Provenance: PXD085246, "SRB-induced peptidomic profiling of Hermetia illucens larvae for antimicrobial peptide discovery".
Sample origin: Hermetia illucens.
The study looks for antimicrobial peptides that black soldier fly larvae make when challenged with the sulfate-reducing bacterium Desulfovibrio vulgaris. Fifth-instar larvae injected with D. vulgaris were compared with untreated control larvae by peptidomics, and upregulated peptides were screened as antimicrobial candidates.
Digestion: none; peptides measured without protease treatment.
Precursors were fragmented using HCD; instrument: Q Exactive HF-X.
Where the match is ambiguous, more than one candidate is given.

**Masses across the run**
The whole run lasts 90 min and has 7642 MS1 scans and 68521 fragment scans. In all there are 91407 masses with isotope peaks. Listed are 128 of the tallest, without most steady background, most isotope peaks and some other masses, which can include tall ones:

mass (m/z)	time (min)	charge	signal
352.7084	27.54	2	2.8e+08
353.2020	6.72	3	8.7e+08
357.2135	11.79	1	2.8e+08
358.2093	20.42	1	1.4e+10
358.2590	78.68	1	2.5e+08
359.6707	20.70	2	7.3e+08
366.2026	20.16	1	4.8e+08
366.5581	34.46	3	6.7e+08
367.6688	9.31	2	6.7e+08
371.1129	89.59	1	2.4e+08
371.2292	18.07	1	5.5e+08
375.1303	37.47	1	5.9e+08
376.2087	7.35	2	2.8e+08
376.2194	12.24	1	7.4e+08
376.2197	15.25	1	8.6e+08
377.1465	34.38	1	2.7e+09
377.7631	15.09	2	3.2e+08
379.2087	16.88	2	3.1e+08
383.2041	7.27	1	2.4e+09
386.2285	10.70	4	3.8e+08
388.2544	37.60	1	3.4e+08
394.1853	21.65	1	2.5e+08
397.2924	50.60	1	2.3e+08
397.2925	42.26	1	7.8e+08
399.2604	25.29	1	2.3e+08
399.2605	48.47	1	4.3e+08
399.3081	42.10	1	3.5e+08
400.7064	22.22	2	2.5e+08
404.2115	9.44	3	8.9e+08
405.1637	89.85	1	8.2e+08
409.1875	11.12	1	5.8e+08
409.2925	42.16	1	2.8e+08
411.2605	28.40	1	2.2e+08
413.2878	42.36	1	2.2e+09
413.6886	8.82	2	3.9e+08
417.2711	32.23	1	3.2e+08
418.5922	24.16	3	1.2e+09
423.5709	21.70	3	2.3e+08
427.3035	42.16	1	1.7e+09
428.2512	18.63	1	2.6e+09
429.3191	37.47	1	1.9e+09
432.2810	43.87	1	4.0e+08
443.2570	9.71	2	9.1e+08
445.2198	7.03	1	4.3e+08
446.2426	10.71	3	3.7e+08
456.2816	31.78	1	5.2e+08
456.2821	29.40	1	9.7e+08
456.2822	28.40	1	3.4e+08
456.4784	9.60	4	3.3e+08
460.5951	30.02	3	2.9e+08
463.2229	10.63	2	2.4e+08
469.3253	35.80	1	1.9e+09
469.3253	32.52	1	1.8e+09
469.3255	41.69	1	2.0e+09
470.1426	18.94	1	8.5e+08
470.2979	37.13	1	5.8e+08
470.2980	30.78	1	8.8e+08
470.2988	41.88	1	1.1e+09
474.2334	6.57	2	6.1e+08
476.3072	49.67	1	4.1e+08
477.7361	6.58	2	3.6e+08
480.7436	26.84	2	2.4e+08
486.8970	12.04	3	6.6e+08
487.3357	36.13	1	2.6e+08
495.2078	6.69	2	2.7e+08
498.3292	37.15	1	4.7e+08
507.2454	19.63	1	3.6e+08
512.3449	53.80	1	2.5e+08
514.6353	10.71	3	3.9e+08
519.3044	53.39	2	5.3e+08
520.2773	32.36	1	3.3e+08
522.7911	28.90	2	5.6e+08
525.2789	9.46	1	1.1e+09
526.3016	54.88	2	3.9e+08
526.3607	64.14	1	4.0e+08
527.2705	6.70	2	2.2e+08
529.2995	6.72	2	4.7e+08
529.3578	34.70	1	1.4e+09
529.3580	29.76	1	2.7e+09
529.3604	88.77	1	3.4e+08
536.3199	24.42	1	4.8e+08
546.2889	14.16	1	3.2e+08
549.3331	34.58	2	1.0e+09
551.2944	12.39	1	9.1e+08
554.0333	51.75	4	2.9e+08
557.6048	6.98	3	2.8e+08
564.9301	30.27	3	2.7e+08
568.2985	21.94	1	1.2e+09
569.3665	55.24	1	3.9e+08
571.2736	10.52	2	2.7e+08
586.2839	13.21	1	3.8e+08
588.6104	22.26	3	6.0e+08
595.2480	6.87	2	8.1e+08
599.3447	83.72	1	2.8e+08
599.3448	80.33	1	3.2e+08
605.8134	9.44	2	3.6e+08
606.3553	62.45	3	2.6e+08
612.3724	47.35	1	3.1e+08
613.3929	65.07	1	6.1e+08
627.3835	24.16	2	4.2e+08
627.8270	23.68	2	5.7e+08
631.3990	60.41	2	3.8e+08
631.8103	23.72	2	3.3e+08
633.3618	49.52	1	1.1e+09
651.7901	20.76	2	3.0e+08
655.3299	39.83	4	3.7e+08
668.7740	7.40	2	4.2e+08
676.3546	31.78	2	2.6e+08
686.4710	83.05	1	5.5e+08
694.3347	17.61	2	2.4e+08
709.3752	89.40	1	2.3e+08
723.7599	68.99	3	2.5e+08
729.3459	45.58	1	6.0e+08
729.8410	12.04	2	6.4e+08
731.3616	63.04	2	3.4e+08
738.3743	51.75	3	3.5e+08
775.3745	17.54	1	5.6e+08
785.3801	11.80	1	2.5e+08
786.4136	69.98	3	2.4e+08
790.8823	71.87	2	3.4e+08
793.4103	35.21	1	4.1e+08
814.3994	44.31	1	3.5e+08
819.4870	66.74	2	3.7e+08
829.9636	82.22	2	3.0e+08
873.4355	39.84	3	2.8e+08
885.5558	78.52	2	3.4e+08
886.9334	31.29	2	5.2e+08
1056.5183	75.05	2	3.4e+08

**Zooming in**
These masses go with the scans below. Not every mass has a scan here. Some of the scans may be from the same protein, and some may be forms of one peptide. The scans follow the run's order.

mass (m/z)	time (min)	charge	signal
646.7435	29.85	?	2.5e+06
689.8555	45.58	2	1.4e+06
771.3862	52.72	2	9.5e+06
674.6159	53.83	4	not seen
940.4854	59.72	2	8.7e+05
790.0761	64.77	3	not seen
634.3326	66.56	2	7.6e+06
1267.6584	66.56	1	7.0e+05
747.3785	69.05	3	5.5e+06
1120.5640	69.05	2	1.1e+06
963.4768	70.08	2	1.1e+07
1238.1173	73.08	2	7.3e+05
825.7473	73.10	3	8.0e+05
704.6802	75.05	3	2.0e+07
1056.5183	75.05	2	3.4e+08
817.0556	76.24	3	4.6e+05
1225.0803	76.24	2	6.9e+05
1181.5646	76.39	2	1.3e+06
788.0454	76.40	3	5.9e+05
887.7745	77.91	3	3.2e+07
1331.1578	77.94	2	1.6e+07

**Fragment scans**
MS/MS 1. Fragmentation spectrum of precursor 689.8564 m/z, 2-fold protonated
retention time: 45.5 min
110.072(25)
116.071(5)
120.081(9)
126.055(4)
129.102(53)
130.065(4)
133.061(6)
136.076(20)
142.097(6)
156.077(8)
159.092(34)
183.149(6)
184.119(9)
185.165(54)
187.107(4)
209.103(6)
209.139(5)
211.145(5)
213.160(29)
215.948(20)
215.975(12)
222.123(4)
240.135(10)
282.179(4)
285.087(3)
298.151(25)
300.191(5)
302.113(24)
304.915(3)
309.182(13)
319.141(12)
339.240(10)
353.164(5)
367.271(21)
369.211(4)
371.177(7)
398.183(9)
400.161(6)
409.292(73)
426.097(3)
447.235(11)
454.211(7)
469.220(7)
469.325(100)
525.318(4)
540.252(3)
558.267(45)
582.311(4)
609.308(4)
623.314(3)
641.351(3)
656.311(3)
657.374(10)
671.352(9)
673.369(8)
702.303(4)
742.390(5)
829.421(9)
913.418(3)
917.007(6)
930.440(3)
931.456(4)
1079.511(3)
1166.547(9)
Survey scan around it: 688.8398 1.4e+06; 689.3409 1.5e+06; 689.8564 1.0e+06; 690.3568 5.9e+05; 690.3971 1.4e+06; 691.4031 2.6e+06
Fragment assignments:
y3 298.151
y5 558.267
y6 671.352
y7 742.390
y8 829.421
y10 1079.511
y11 1166.547
b2 213.160
b3 300.191
b3-H2O 282.179
b4-H2O 369.211
a2 185.165
int(PYH) 398.183
int(PYHA) 469.220
imm. H 110.072
imm. Y 136.076
Candidate sequences: {"IVSSYSALPYHAA": "99%"}
Source protein: Uncharacterized protein (HERILL_LOCUS4050, A0A7R8UHV2)

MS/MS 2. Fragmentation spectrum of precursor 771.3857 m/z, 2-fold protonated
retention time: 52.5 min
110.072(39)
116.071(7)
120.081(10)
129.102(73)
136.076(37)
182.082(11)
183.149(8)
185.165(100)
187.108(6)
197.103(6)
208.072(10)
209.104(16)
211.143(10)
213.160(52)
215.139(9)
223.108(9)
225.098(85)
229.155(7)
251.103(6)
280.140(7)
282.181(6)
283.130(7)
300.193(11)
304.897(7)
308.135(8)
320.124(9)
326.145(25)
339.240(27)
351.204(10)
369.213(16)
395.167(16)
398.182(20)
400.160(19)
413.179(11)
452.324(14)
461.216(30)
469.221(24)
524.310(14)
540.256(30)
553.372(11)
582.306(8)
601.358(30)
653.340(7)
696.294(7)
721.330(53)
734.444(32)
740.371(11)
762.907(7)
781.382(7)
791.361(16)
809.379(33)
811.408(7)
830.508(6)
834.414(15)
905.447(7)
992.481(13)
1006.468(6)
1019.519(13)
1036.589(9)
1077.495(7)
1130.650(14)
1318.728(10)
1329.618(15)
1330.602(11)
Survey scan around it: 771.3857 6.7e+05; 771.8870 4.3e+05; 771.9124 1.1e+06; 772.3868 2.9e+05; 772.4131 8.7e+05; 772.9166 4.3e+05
Compared with scan 1, the neutral mass is about 163.06 Da heavier. Shared peaks include scan 1's b2 and b3. Moved by the same mass: that scan's y3 to 461.216 (y4 here), y5 to 721.330 (y6 here), y6 to 834.414 (y7 here), y7 to 905.447 (y8 here), y8 to 992.481 (y9 here).
Fragment assignments:
y1 182.082
y4 461.216
y6 721.330
y7 834.414
y8 905.447
y9 992.481
y12 1329.618
b2 213.160
b3 300.193
b3-H2O 282.181
b4-H2O 369.213
a2 185.165
int(HAA) 280.140
int(PYH) 398.182
int(PYHA) 469.221
int(PYHAA) 540.256
imm. H 110.072
imm. Y 136.076
Candidate sequences: {"IVSSYSALPYHAAY": "99%"}
Source protein: Uncharacterized protein (HERILL_LOCUS4050, A0A7R8UHV2)
Further peaks fit a co-eluting peptide: SHTSPEGIPIKLTY/2 at m/z 771.91, with b2 225.098, y2 283.130, b3 326.145, b4 413.179, y4 524.310, b7 696.294, y6 734.444, b8 809.379, b10 1019.519, y10 1130.650, y12 1318.728

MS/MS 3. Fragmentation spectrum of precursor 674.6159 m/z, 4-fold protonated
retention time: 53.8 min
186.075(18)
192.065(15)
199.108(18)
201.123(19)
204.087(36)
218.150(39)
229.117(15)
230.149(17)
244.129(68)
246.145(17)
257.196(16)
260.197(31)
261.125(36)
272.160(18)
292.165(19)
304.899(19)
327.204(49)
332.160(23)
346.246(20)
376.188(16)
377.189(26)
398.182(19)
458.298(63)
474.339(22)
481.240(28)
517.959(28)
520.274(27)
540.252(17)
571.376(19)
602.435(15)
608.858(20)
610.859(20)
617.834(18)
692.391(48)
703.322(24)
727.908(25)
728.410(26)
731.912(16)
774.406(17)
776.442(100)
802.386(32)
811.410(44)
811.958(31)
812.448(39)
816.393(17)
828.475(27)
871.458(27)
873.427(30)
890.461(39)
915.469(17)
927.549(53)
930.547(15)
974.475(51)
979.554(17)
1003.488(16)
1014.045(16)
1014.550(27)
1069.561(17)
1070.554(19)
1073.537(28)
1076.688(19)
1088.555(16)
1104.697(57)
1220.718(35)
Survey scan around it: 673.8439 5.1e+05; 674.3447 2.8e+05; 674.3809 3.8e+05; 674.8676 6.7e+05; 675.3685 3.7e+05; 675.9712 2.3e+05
Fragment assignments:
y2 218.150
y3 346.246
y4 474.339
y5 602.435
y10 1220.718
y10²⁺ 610.859
y11²⁺ 692.391
y12²⁺ 727.908
y13²⁺ 776.442
y13³⁺ 517.959
y14²⁺ 811.958
y18²⁺ 1014.045
b3 272.160
b8 811.410
b9 974.475
b10 1073.537
y2-NH3 201.123
int(PAY) 332.160
int(FDL) 376.188
int(PYH) 398.182
int(PYHAA) 540.252
int(PYHAAY) 703.322
y12²⁺ 13C 728.410
y18²⁺ 13C 1014.550
Candidate sequences: {"SALPYHAAYVAPAYGFDLWKKKKA": "99%"}
Source protein: Uncharacterized protein (HERILL_LOCUS4050, A0A7R8UHV2)

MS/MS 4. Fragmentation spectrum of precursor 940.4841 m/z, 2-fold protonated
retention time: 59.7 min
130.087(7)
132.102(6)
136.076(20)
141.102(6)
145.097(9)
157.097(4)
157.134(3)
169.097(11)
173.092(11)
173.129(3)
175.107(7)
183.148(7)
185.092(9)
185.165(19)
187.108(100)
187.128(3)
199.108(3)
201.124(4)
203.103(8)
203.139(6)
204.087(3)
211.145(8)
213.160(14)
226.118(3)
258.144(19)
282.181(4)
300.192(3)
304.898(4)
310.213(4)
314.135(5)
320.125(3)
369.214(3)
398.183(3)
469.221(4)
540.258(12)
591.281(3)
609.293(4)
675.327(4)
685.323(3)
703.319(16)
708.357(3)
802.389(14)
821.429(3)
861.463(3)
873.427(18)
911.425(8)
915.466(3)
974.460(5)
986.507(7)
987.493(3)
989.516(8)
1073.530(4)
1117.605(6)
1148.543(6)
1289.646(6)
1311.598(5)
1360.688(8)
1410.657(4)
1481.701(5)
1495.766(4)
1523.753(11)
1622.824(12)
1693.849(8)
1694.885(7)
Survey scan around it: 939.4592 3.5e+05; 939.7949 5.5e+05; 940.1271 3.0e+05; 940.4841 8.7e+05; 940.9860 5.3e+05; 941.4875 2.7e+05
Fragment assignments:
y2 187.108
y3 258.144
b2 213.160
b3 300.192
b7 708.357
b12 1289.646
b13 1360.688
b14 1523.753
b15 1622.824
b16 1693.849
y2-H2O 169.097
b3-H2O 282.181
b4-H2O 369.214
a2 185.165
a14 1495.766
int(LP-CO) 183.148
int(LP) 211.145
int(PYH) 398.183
int(PYHA) 469.221
int(PYHAA) 540.258
int(PYHAAY) 703.319
imm. Y 136.076
Candidate sequences: {"IVSSYSALPYHAAYVAPA": "99%"}
Source protein: Uncharacterized protein (HERILL_LOCUS4050, A0A7R8UHV2)

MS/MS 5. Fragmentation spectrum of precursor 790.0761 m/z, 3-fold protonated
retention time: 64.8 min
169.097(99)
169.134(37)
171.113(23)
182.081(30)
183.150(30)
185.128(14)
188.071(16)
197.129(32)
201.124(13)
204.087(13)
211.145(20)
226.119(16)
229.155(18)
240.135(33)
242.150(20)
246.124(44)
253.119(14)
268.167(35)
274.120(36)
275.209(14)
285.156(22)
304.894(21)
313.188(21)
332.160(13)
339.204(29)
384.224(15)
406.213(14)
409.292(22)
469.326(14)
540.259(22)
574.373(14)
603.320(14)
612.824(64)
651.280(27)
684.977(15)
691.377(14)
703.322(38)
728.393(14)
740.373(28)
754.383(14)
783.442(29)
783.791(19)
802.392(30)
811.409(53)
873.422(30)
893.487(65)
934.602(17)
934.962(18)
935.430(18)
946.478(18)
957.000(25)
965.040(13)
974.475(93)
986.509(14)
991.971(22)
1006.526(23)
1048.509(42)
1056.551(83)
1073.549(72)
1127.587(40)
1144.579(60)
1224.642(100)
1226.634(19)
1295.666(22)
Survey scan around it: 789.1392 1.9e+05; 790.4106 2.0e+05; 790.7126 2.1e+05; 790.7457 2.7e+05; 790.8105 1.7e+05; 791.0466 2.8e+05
Compared with scan 3, this peptide measures about 327.23 Da lighter. Shared peaks include that scan's b8, b9 and b10. Shifted by that mass, divided by the ion's charge: that scan's y5 to 275.209 (y2 here), y10 to 893.487 (y7 here), y13²⁺ to 612.824 (y10²⁺ here).
Fragment assignments:
y2 275.209
y4 574.373
y7 893.487
y8 1056.551
y9 1127.587
y10 1224.642
y10²⁺ 612.824
b7 740.373
b8 811.409
b8²⁺ 406.213
b9 974.475
b10 1073.549
b11 1144.579
a9 946.478
int(APA) 240.135
int(VAP) 268.167
int(PAY) 332.160
int(VAPA) 339.204
int(PYHAA) 540.259
int(PAYGFD) 651.280
int(PYHAAY) 703.322
Candidate sequences: {"SALPYHAAYVAPAYGFDLWKK": "98%"}
Source protein: Uncharacterized protein (HERILL_LOCUS4050, A0A7R8UHV2)

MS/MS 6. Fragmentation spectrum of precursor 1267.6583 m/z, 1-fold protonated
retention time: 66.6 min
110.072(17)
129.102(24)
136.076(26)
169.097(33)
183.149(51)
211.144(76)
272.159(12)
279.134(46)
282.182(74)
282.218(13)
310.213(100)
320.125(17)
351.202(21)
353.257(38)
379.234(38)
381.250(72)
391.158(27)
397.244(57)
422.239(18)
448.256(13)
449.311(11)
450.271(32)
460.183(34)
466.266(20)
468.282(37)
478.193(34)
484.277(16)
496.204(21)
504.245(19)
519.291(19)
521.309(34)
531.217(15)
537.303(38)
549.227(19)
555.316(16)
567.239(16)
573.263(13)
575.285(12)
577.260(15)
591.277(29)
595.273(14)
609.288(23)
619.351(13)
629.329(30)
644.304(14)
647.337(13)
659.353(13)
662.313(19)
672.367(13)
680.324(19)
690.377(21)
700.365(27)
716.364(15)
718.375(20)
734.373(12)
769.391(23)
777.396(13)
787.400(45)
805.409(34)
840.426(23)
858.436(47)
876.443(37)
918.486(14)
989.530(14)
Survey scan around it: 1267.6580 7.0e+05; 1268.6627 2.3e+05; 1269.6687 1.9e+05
Fragment assignments:
y2 279.134
b2 169.097
b3 282.182
b4 381.250
b5 468.282
b6 555.316
b7 718.375
b8 805.409
b9 876.443
b10 989.530
b6-H2O 537.303
b7-H2O 700.365
b8-H2O 787.400
b9-H2O 858.436
a4 353.257
int(SAL) 272.159
int(PIV) 310.213
int(PIVS) 397.244
int(PIVSS) 484.277
int(PIVSSY) 647.337
imm. Y 136.076
Candidate sequences: {"APIVSSYSALPY": "99%"}
Source protein: Uncharacterized protein (HERILL_LOCUS4050, A0A7R8UHV2)

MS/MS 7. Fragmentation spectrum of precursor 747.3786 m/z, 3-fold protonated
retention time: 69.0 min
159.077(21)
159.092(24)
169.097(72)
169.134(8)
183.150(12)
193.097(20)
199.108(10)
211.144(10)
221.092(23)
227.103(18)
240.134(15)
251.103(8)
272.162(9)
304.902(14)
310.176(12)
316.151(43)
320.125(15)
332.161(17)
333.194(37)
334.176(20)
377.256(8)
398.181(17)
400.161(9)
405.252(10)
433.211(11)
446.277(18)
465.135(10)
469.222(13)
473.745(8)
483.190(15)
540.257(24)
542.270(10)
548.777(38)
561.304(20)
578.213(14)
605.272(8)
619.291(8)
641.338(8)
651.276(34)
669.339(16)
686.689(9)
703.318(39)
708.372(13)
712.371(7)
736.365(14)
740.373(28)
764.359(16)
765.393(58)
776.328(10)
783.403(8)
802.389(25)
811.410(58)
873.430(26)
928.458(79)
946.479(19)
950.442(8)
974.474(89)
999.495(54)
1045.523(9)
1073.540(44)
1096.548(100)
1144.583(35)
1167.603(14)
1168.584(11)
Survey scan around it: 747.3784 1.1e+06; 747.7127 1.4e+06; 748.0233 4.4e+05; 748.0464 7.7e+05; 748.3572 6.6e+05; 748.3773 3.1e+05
Relative to scan 5, this peptide measures about 128.09 Da lighter. Recurring here: scan 5's b7, b8, b9, b10 and b11. Shifted by that mass: scan 5's y4 to 446.277 (y3 here), y7 to 765.393 (y6 here), y8 to 928.458 (y7 here), y9 to 999.495 (y8 here), y10 to 1096.548 (y9 here).
Fragment assignments:
y2 333.194
y3 446.277
y4 561.304
y5 708.372
y6 765.393
y7 928.458
y8 999.495
y9 1096.548
y9²⁺ 548.777
b2 159.077
b3 272.162
b6 669.339
b7 740.373
b8 811.410
b9 974.474
b10 1073.540
b11 1144.583
a6 641.338
a9 946.479
int(AP) 169.097
int(LP-CO) 183.150
int(YG-CO) 193.097
int(LP) 211.144
int(YG) 221.092
int(APA) 240.134
int(GFD) 320.125
int(PAY) 332.161
int(AYV) 334.176
int(PYH) 398.181
int(GFDL) 433.211
int(PYHA) 469.222
int(YGFD) 483.190
int(PYHAA) 540.257
int(PAYGFD) 651.276
int(PYHAAY) 703.318
imm. W 159.092
Candidate sequences: {"SALPYHAAYVAPAYGFDLWK": "99%"}
Source protein: Uncharacterized protein (HERILL_LOCUS4050, A0A7R8UHV2)

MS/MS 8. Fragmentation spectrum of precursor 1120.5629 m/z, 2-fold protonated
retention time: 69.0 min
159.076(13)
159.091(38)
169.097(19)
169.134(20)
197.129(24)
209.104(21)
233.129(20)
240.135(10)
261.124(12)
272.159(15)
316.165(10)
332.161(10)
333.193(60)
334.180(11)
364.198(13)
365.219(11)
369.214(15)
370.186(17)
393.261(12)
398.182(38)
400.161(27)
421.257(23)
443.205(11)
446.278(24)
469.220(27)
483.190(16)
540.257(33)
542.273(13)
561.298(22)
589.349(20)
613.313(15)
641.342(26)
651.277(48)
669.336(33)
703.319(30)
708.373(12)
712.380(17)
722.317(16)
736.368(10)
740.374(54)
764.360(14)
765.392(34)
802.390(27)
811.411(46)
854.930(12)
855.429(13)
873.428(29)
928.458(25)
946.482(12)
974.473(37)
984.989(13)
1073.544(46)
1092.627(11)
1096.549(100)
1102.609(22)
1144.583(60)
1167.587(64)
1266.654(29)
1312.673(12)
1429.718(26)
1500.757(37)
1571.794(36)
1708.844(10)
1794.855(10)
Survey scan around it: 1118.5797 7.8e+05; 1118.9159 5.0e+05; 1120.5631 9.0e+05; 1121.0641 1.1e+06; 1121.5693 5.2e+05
The same neutral mass as scan 7, at another charge and at about the same time. The peaks in common include scan 7's b10, b11, y2, y3, y5, y6, y7 and y9.
Fragment assignments:
y2 333.193
y3 446.278
y5 708.373
y6 765.392
y7 928.458
y9 1096.549
y10 1167.587
y11 1266.654
y12 1429.718
y13 1500.757
y14 1571.794
y15 1708.844
y15²⁺ 854.930
y17²⁺ 984.989
b2 159.076
b3 272.159
b4 369.214
b6 669.336
b7 740.374
b8 811.411
b9 974.473
b10 1073.544
b11 1144.583
b13 1312.673
b17 1794.855
y2-NH3 316.165
a6 641.342
a7 712.380
a9 946.482
int(AP) 169.097
int(HA) 209.104
int(PY-CO) 233.129
int(APA) 240.135
int(PY) 261.124
int(PAY) 332.161
int(PYH) 398.182
int(YHAA) 443.205
int(PYHA) 469.220
int(YGFD) 483.190
int(PYHAA) 540.257
int(PAYGFD) 651.277
int(PYHAAY) 703.319
imm. W 159.091
y15²⁺ 13C 855.429
Candidate sequences: {"SALPYHAAYVAPAYGFDLWK": "99%"}
Source protein: Uncharacterized protein (HERILL_LOCUS4050, A0A7R8UHV2)

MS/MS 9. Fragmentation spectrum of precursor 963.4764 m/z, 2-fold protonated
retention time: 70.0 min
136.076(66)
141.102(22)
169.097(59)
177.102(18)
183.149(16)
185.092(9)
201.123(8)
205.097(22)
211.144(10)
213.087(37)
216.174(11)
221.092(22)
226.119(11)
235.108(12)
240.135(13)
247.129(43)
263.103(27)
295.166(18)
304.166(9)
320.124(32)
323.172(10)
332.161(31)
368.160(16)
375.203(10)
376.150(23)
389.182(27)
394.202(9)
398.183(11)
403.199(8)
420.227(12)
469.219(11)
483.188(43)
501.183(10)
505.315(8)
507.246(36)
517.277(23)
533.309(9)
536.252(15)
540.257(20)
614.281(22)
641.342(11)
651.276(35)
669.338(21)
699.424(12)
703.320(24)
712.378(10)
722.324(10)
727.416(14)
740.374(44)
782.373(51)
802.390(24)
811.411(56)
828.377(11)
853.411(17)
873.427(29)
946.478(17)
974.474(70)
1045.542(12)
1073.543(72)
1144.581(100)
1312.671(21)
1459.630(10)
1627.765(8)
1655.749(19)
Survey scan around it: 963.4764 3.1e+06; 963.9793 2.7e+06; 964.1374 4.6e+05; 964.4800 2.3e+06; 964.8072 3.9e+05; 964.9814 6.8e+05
Relative to scan 8, this peptide measures about 314.17 Da lighter. Shared peaks include that scan's b6, b7, b8, b9, b10, b11 and b13. Moved by the same mass: that scan's y5 to 394.202 (y3 here), y7 to 614.281 (y5 here), y9 to 782.373 (y7 here), y10 to 853.411 (y8 here).
Fragment assignments:
y2 247.129
y3 394.202
y5 614.281
y7 782.373
y8 853.411
b6 669.338
b7 740.374
b8 811.411
b9 974.474
b10 1073.543
b11 1144.581
b13 1312.671
a6 641.342
a7 712.378
a9 946.478
a10 1045.542
int(APA) 240.135
int(GFD) 320.124
int(PAY) 332.161
int(YGF) 368.160
int(PAYG) 389.182
int(PYH) 398.183
int(APAY) 403.199
int(PYHA) 469.219
int(YGFD) 483.188
int(PAYGF) 536.252
int(PYHAA) 540.257
int(PAYGFD) 651.276
int(PYHAAY) 703.320
imm. Y 136.076
Candidate sequences: {"SALPYHAAYVAPAYGFDL": "99%"}
Source protein: Uncharacterized protein (HERILL_LOCUS4050, A0A7R8UHV2)

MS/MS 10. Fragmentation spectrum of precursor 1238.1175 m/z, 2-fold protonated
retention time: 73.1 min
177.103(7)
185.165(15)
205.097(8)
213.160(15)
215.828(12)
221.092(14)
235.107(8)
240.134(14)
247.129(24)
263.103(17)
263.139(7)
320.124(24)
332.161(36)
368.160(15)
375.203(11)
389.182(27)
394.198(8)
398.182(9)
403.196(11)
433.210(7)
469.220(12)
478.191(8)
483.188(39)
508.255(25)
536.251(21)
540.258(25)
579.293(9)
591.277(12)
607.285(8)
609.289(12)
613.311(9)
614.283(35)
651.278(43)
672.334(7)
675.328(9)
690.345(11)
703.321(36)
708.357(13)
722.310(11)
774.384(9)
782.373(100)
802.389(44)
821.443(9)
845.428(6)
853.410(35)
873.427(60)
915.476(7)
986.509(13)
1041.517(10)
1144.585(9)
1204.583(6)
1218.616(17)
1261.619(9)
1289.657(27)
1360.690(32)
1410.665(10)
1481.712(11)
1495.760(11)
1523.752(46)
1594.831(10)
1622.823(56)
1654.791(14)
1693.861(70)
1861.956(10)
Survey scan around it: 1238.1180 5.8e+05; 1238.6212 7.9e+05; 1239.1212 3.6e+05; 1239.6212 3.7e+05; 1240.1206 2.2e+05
Relative to scan 9, this peptide measures about 549.28 Da heavier. The peaks in common include scan 9's y2, y3, y5, y7 and y8. Shifted by that mass: that scan's b6 to 1218.616 (b11 here), b7 to 1289.657 (b12 here), b8 to 1360.690 (b13 here), b9 to 1523.752 (b14 here), b10 to 1622.823 (b15 here).
Fragment assignments:
y2 247.129
y3 394.198
y5 614.283
y7 782.373
y8 853.410
y15 1654.791
b2 213.160
b7 708.357
b8 821.443
b11 1218.616
b12 1289.657
b13 1360.690
b14 1523.752
b15 1622.823
b16 1693.861
b18 1861.956
b20²⁺ 1041.517
y4-H2O 433.210
b7-H2O 690.345
a2 185.165
a14 1495.760
a15 1594.831
int(GF-CO) 177.103
int(GF) 205.097
int(YG) 221.092
int(AY) 235.107
int(APA) 240.134
int(FD) 263.103
int(YV) 263.139
int(GFD) 320.124
int(PAY) 332.161
int(YGF) 368.160
int(PAYG) 389.182
int(PYH) 398.182
int(APAY) 403.196
int(PYHA) 469.220
int(YGFD) 483.188
int(PAYGF) 536.251
int(PYHAA) 540.258
int(PAYGFD) 651.278
int(PYHAAY) 703.321
Candidate sequences: {"IVSSYSALPYHAAYVAPAYGFDL": "99%"}
Source protein: Uncharacterized protein (HERILL_LOCUS4050, A0A7R8UHV2)

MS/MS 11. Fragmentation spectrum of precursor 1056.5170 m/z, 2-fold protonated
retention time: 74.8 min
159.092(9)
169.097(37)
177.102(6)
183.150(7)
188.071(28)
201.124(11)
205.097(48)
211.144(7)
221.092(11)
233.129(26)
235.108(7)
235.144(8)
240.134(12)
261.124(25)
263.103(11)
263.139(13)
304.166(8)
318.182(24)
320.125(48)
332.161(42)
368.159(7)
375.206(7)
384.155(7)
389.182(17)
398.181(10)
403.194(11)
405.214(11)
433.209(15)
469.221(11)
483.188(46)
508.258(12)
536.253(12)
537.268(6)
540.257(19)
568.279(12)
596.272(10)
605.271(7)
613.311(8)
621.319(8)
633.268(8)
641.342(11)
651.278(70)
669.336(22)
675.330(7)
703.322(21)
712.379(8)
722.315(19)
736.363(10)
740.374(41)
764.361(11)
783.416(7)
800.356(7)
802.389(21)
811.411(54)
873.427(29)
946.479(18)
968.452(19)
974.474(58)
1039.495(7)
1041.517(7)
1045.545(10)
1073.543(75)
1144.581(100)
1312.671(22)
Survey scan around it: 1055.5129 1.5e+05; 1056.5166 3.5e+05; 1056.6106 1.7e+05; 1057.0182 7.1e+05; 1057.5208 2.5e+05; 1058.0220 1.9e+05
Relative to scan 8, this peptide measures about 128.09 Da lighter. Recurring here: that scan's b6, b7, b8, b9, b10, b11 and b13. Moved by the same mass: that scan's y2 to 205.097 (y1 here), y3 to 318.182 (y2 here), y7 to 800.356 (y6 here), y9 to 968.452 (y8 here), y10 to 1039.495 (y9 here).
Fragment assignments:
y1 205.097
y2 318.182
y3 433.209
y6 800.356
y8 968.452
y9 1039.495
b6 669.336
b7 740.374
b8 811.411
b9 974.474
b10 1073.543
b11 1144.581
b12²⁺ 621.319
b13 1312.671
a6 641.342
a7 712.379
a8 783.416
a9 946.479
a10 1045.545
int(AP) 169.097
int(LP-CO) 183.150
int(LP) 211.144
int(YG) 221.092
int(PY-CO) 233.129
int(AY) 235.108
int(YV-CO) 235.144
int(APA) 240.134
int(PY) 261.124
int(FD) 263.103
int(YV) 263.139
int(GFD) 320.125
int(PAY) 332.161
int(YGF) 368.159
int(PAYG) 389.182
int(PYH) 398.181
int(AAYV) 405.214
int(PYHA) 469.221
int(YGFD) 483.188
int(PAYGF) 536.253
int(PYHAA) 540.257
int(PAYGFD) 651.278
int(PYHAAY) 703.322
imm. W 159.092
Candidate sequences: {"SALPYHAAYVAPAYGFDLW": "99%"}
Source protein: Uncharacterized protein (HERILL_LOCUS4050, A0A7R8UHV2)

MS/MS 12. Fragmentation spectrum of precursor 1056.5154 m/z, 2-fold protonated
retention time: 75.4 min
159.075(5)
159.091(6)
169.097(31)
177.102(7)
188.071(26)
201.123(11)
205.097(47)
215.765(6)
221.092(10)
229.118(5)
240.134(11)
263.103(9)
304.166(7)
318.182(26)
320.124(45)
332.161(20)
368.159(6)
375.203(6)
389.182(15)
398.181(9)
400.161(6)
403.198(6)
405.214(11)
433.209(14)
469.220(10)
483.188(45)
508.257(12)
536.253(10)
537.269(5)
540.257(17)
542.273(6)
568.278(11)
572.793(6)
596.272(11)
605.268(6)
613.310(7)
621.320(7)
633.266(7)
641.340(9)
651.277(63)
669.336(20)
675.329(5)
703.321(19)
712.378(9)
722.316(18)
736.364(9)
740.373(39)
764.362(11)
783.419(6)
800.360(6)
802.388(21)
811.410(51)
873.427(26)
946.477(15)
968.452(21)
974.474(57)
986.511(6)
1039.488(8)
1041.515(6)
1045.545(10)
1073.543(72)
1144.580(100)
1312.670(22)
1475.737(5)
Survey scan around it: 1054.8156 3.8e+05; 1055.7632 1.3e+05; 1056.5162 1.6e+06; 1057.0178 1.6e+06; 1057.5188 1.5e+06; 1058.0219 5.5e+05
Same precursor as scan 11. The peaks in common include scan 11's b12²⁺, b13, y1, y2, y3, y6, y8 and y9.
Fragment assignments:
y1 205.097
y2 318.182
y3 433.209
y6 800.360
y8 968.452
y9 1039.488
b2 159.075
b6 669.336
b7 740.373
b8 811.410
b9 974.474
b10 1073.543
b10²⁺ 537.269
b11 1144.580
b11²⁺ 572.793
b12²⁺ 621.320
b13 1312.670
b14 1475.737
a6 641.340
a7 712.378
a8 783.419
a9 946.477
a10 1045.545
int(AP) 169.097
int(DL-CO) 201.123
int(YG) 221.092
int(DL) 229.118
int(APA) 240.134
int(FD) 263.103
int(GFD) 320.124
int(PAY) 332.161
int(YGF) 368.159
int(PAYG) 389.182
int(PYH) 398.181
int(APAY) 403.198
int(AAYV) 405.214
int(PYHA) 469.220
int(YGFD) 483.188
int(PAYGF) 536.253
int(PYHAA) 540.257
int(PAYGFD) 651.277
int(PYHAAY) 703.321
imm. W 159.091
Candidate sequences: {"SALPYHAAYVAPAYGFDLW": "99%"}
Source protein: Uncharacterized protein (HERILL_LOCUS4050, A0A7R8UHV2)

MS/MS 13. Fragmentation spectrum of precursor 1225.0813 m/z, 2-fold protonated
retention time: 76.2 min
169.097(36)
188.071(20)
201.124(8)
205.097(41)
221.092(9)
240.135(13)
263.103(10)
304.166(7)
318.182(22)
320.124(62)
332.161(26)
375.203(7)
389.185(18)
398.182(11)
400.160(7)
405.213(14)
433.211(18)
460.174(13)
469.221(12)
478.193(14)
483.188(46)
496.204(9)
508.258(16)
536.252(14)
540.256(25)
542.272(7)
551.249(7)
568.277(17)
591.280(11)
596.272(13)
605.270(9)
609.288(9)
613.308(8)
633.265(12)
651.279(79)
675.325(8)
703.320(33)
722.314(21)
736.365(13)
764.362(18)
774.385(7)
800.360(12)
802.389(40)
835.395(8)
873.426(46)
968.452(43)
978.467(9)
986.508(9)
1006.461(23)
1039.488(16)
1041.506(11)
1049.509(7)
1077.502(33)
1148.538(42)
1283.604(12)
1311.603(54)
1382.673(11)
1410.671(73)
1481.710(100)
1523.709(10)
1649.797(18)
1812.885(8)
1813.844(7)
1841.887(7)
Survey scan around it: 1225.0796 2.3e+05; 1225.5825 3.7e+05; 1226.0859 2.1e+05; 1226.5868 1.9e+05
Against scan 11, the neutral mass is about 337.13 Da heavier. The peaks in common include scan 11's y1, y2, y3, y6, y8 and y9. Moved by the same mass: scan 11's b6 to 1006.461 (b9 here), b7 to 1077.502 (b10 here), b8 to 1148.538 (b11 here), b9 to 1311.603 (b12 here), b10 to 1410.671 (b13 here).
Fragment assignments:
y1 205.097
y2 318.182
y3 433.211
y6 800.360
y8 968.452
y9 1039.488
b5 496.204
b6 609.288
b9 1006.461
b10 1077.502
b11 1148.538
b12 1311.603
b13 1410.671
b14 1481.710
b16 1649.797
y11-H2O 1283.604
b3-H2O 320.124
b5-H2O 478.193
b6-H2O 591.280
a9 978.467
a10 1049.509
a13 1382.673
int(AP) 169.097
int(YG) 221.092
int(APA) 240.135
int(FD) 263.103
int(PAY) 332.161
int(PAYG) 389.185
int(PYH) 398.182
int(AAYV) 405.213
int(PYHA) 469.221
int(YGFD) 483.188
int(PAYGF) 536.252
int(PYHAA) 540.256
int(PAYGFD) 651.279
int(PYHAAY) 703.320
Candidate sequences: {"SSYSALPYHAAYVAPAYGFDLW": "99%"}
Source protein: Uncharacterized protein (HERILL_LOCUS4050, A0A7R8UHV2)

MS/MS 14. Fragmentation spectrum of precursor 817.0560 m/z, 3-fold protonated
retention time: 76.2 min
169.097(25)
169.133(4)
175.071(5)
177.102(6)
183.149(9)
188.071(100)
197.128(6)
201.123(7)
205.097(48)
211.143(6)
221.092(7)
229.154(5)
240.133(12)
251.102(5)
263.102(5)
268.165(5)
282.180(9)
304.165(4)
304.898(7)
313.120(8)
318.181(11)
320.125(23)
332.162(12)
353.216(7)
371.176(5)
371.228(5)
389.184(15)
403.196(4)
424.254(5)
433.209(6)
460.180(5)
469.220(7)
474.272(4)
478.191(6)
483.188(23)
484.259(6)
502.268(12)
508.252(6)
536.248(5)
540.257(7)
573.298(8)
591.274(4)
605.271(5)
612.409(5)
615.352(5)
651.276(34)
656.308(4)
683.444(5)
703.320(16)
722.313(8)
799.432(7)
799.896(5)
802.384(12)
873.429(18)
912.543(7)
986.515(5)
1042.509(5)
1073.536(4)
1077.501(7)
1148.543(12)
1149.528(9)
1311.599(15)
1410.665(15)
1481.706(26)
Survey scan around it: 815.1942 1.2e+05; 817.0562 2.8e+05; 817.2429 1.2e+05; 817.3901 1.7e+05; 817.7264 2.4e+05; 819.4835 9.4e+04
The same neutral mass as scan 13, at another charge and at about the same time. Shared peaks include scan 13's b10, b11, b12, b13, b14, y1, y2 and y3.
Fragment assignments:
y1 205.097
y2 318.181
y3 433.209
b2 175.071
b10 1077.501
b11 1148.543
b12 1311.599
b12²⁺ 656.308
b13 1410.665
b14 1481.706
b3-H2O 320.125
b5-H2O 478.191
b6-H2O 591.274
int(APA) 240.133
int(VAP) 268.165
int(ALP) 282.180
int(PAY) 332.162
int(PAYG) 389.184
int(APAY) 403.196
int(PYHA) 469.220
int(YGFD) 483.188
int(PAYGF) 536.248
int(PYHAA) 540.257
int(PAYGFD) 651.276
int(PYHAAY) 703.320
Candidate sequences: {"SSYSALPYHAAYVAPAYGFDLW": "90%"}
Source protein: Uncharacterized protein (HERILL_LOCUS4050, A0A7R8UHV2)

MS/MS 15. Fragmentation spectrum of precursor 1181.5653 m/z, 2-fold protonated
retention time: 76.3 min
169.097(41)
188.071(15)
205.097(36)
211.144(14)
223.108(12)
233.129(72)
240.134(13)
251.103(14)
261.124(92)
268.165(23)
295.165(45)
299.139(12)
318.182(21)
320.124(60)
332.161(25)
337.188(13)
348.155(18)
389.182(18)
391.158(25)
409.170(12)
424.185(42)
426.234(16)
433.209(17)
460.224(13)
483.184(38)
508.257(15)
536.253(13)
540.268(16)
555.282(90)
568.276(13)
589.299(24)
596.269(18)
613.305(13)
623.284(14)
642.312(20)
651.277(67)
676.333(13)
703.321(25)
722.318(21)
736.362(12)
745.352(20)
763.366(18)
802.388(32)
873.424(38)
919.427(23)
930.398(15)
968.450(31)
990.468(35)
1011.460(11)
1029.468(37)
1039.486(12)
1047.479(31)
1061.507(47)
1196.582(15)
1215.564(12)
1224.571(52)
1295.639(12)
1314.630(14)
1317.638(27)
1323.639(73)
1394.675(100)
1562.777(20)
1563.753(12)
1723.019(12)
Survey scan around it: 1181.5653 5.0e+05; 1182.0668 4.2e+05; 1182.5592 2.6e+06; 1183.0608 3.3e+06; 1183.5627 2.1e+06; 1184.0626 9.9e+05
Against scan 14, the neutral mass is about 87.03 Da lighter. Recurring here: that scan's y1, y2 and y3. Moved by the same mass: scan 14's b10 to 990.468 (b9 here), b11 to 1061.507 (b10 here), b12 to 1224.571 (b11 here), b13 to 1323.639 (b12 here), b14 to 1394.675 (b13 here).
Fragment assignments:
y1 205.097
y2 318.182
y3 433.209
y8 968.450
y9 1039.486
b2 251.103
b4 409.170
b8 919.427
b9 990.468
b10 1061.507
b11 1224.571
b12 1323.639
b13 1394.675
b15 1562.777
b3-H2O 320.124
b4-H2O 391.158
a2 223.108
a11 1196.582
a12 1295.639
int(APA) 240.134
int(VAP) 268.165
int(PAY) 332.161
int(PAYG) 389.182
int(PAYGF) 536.253
int(PAYGFD) 651.277
int(PYHAAY) 703.321
Candidate sequences: {"SYSALPYHAAYVAPAYGFDLW": "99%"}
Source protein: Uncharacterized protein (HERILL_LOCUS4050, A0A7R8UHV2)

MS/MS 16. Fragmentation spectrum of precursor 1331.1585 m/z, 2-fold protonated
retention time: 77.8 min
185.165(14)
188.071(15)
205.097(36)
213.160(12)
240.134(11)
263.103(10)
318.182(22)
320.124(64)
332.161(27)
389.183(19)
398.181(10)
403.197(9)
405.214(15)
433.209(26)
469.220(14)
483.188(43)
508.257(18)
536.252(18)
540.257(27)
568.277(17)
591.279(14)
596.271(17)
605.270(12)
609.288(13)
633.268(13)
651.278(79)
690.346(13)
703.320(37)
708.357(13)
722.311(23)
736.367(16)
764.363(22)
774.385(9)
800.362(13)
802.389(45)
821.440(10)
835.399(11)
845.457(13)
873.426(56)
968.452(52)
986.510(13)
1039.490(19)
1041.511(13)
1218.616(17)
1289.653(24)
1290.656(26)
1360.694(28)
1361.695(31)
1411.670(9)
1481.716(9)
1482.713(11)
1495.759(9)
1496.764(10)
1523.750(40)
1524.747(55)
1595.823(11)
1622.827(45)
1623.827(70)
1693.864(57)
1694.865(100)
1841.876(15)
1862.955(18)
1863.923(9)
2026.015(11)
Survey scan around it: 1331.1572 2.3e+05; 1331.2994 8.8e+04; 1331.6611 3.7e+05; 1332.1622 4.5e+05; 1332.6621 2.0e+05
Compared with scan 10, the neutral mass is about 186.08 Da heavier. The peaks in common include that scan's b7, b8, b11, b12, b13, b14, b15 and b16. Moved by the same mass: scan 10's y2 to 433.209 (y3 here), y5 to 800.362 (y6 here), y7 to 968.452 (y8 here), y8 to 1039.490 (y9 here).
Fragment assignments:
y1 205.097
y2 318.182
y3 433.209
y6 800.362
y8 968.452
y9 1039.490
b2 213.160
b7 708.357
b8 821.440
b11 1218.616
b12 1289.653
b13 1360.694
b14 1523.750
b15 1622.827
b16 1693.864
b7-H2O 690.346
a2 185.165
a14 1495.759
int(APA) 240.134
int(GFD) 320.124
int(PAY) 332.161
int(PAYG) 389.183
int(PYH) 398.181
int(APAY) 403.197
int(AAYV) 405.214
int(PYHA) 469.220
int(YGFD) 483.188
int(PAYGF) 536.252
int(PYHAA) 540.257
int(PAYGFD) 651.278
int(PYHAAY) 703.320
b12 13C 1290.656
b13 13C 1361.695
a14 13C 1496.764
b14 13C 1524.747
b15 13C 1623.827
b16 13C 1694.865
Candidate sequences: {"IVSSYSALPYHAAYVAPAYGFDLW": "99%"}
Source protein: Uncharacterized protein (HERILL_LOCUS4050, A0A7R8UHV2)

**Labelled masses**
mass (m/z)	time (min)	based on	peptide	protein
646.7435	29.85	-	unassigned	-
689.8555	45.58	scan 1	IVSSYSALPYHAA	Uncharacterized protein (A0A7R8UHV2)
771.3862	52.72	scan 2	IVSSYSALPYHAAY	Uncharacterized protein (A0A7R8UHV2)
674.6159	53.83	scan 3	SALPYHAAYVAPAYGFDLWKKKKA	Uncharacterized protein (A0A7R8UHV2)
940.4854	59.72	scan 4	IVSSYSALPYHAAYVAPA	Uncharacterized protein (A0A7R8UHV2)
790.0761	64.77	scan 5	SALPYHAAYVAPAYGFDLWKK	Uncharacterized protein (A0A7R8UHV2)
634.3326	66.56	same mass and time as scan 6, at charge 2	APIVSSYSALPY	Uncharacterized protein (A0A7R8UHV2)
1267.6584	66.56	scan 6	APIVSSYSALPY	Uncharacterized protein (A0A7R8UHV2)
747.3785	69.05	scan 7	SALPYHAAYVAPAYGFDLWK	Uncharacterized protein (A0A7R8UHV2)
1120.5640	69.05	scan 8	SALPYHAAYVAPAYGFDLWK	Uncharacterized protein (A0A7R8UHV2)
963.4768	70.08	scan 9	SALPYHAAYVAPAYGFDL	Uncharacterized protein (A0A7R8UHV2)
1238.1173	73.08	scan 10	IVSSYSALPYHAAYVAPAYGFDL	Uncharacterized protein (A0A7R8UHV2)
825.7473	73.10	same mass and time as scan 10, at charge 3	IVSSYSALPYHAAYVAPAYGFDL	Uncharacterized protein (A0A7R8UHV2)
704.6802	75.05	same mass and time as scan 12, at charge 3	SALPYHAAYVAPAYGFDLW	Uncharacterized protein (A0A7R8UHV2)
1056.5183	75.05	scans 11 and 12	SALPYHAAYVAPAYGFDLW	Uncharacterized protein (A0A7R8UHV2)
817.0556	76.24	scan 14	SSYSALPYHAAYVAPAYGFDLW	Uncharacterized protein (A0A7R8UHV2)
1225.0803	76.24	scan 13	SSYSALPYHAAYVAPAYGFDLW	Uncharacterized protein (A0A7R8UHV2)
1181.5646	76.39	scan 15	SYSALPYHAAYVAPAYGFDLW	Uncharacterized protein (A0A7R8UHV2)
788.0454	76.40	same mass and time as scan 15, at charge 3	SYSALPYHAAYVAPAYGFDLW	Uncharacterized protein (A0A7R8UHV2)
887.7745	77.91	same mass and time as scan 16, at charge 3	IVSSYSALPYHAAYVAPAYGFDLW	Uncharacterized protein (A0A7R8UHV2)
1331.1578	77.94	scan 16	IVSSYSALPYHAAYVAPAYGFDLW	Uncharacterized protein (A0A7R8UHV2)

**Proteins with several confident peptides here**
- Scans 1, 2, 3, 4, 5, 6, 7, 8, 9, 10, 11, 12, 13, 14, 15 and 16: 13 peptides of Uncharacterized protein (HERILL_LOCUS4050, A0A7R8UHV2). These scans cover residues 47-77 of its 78 residues.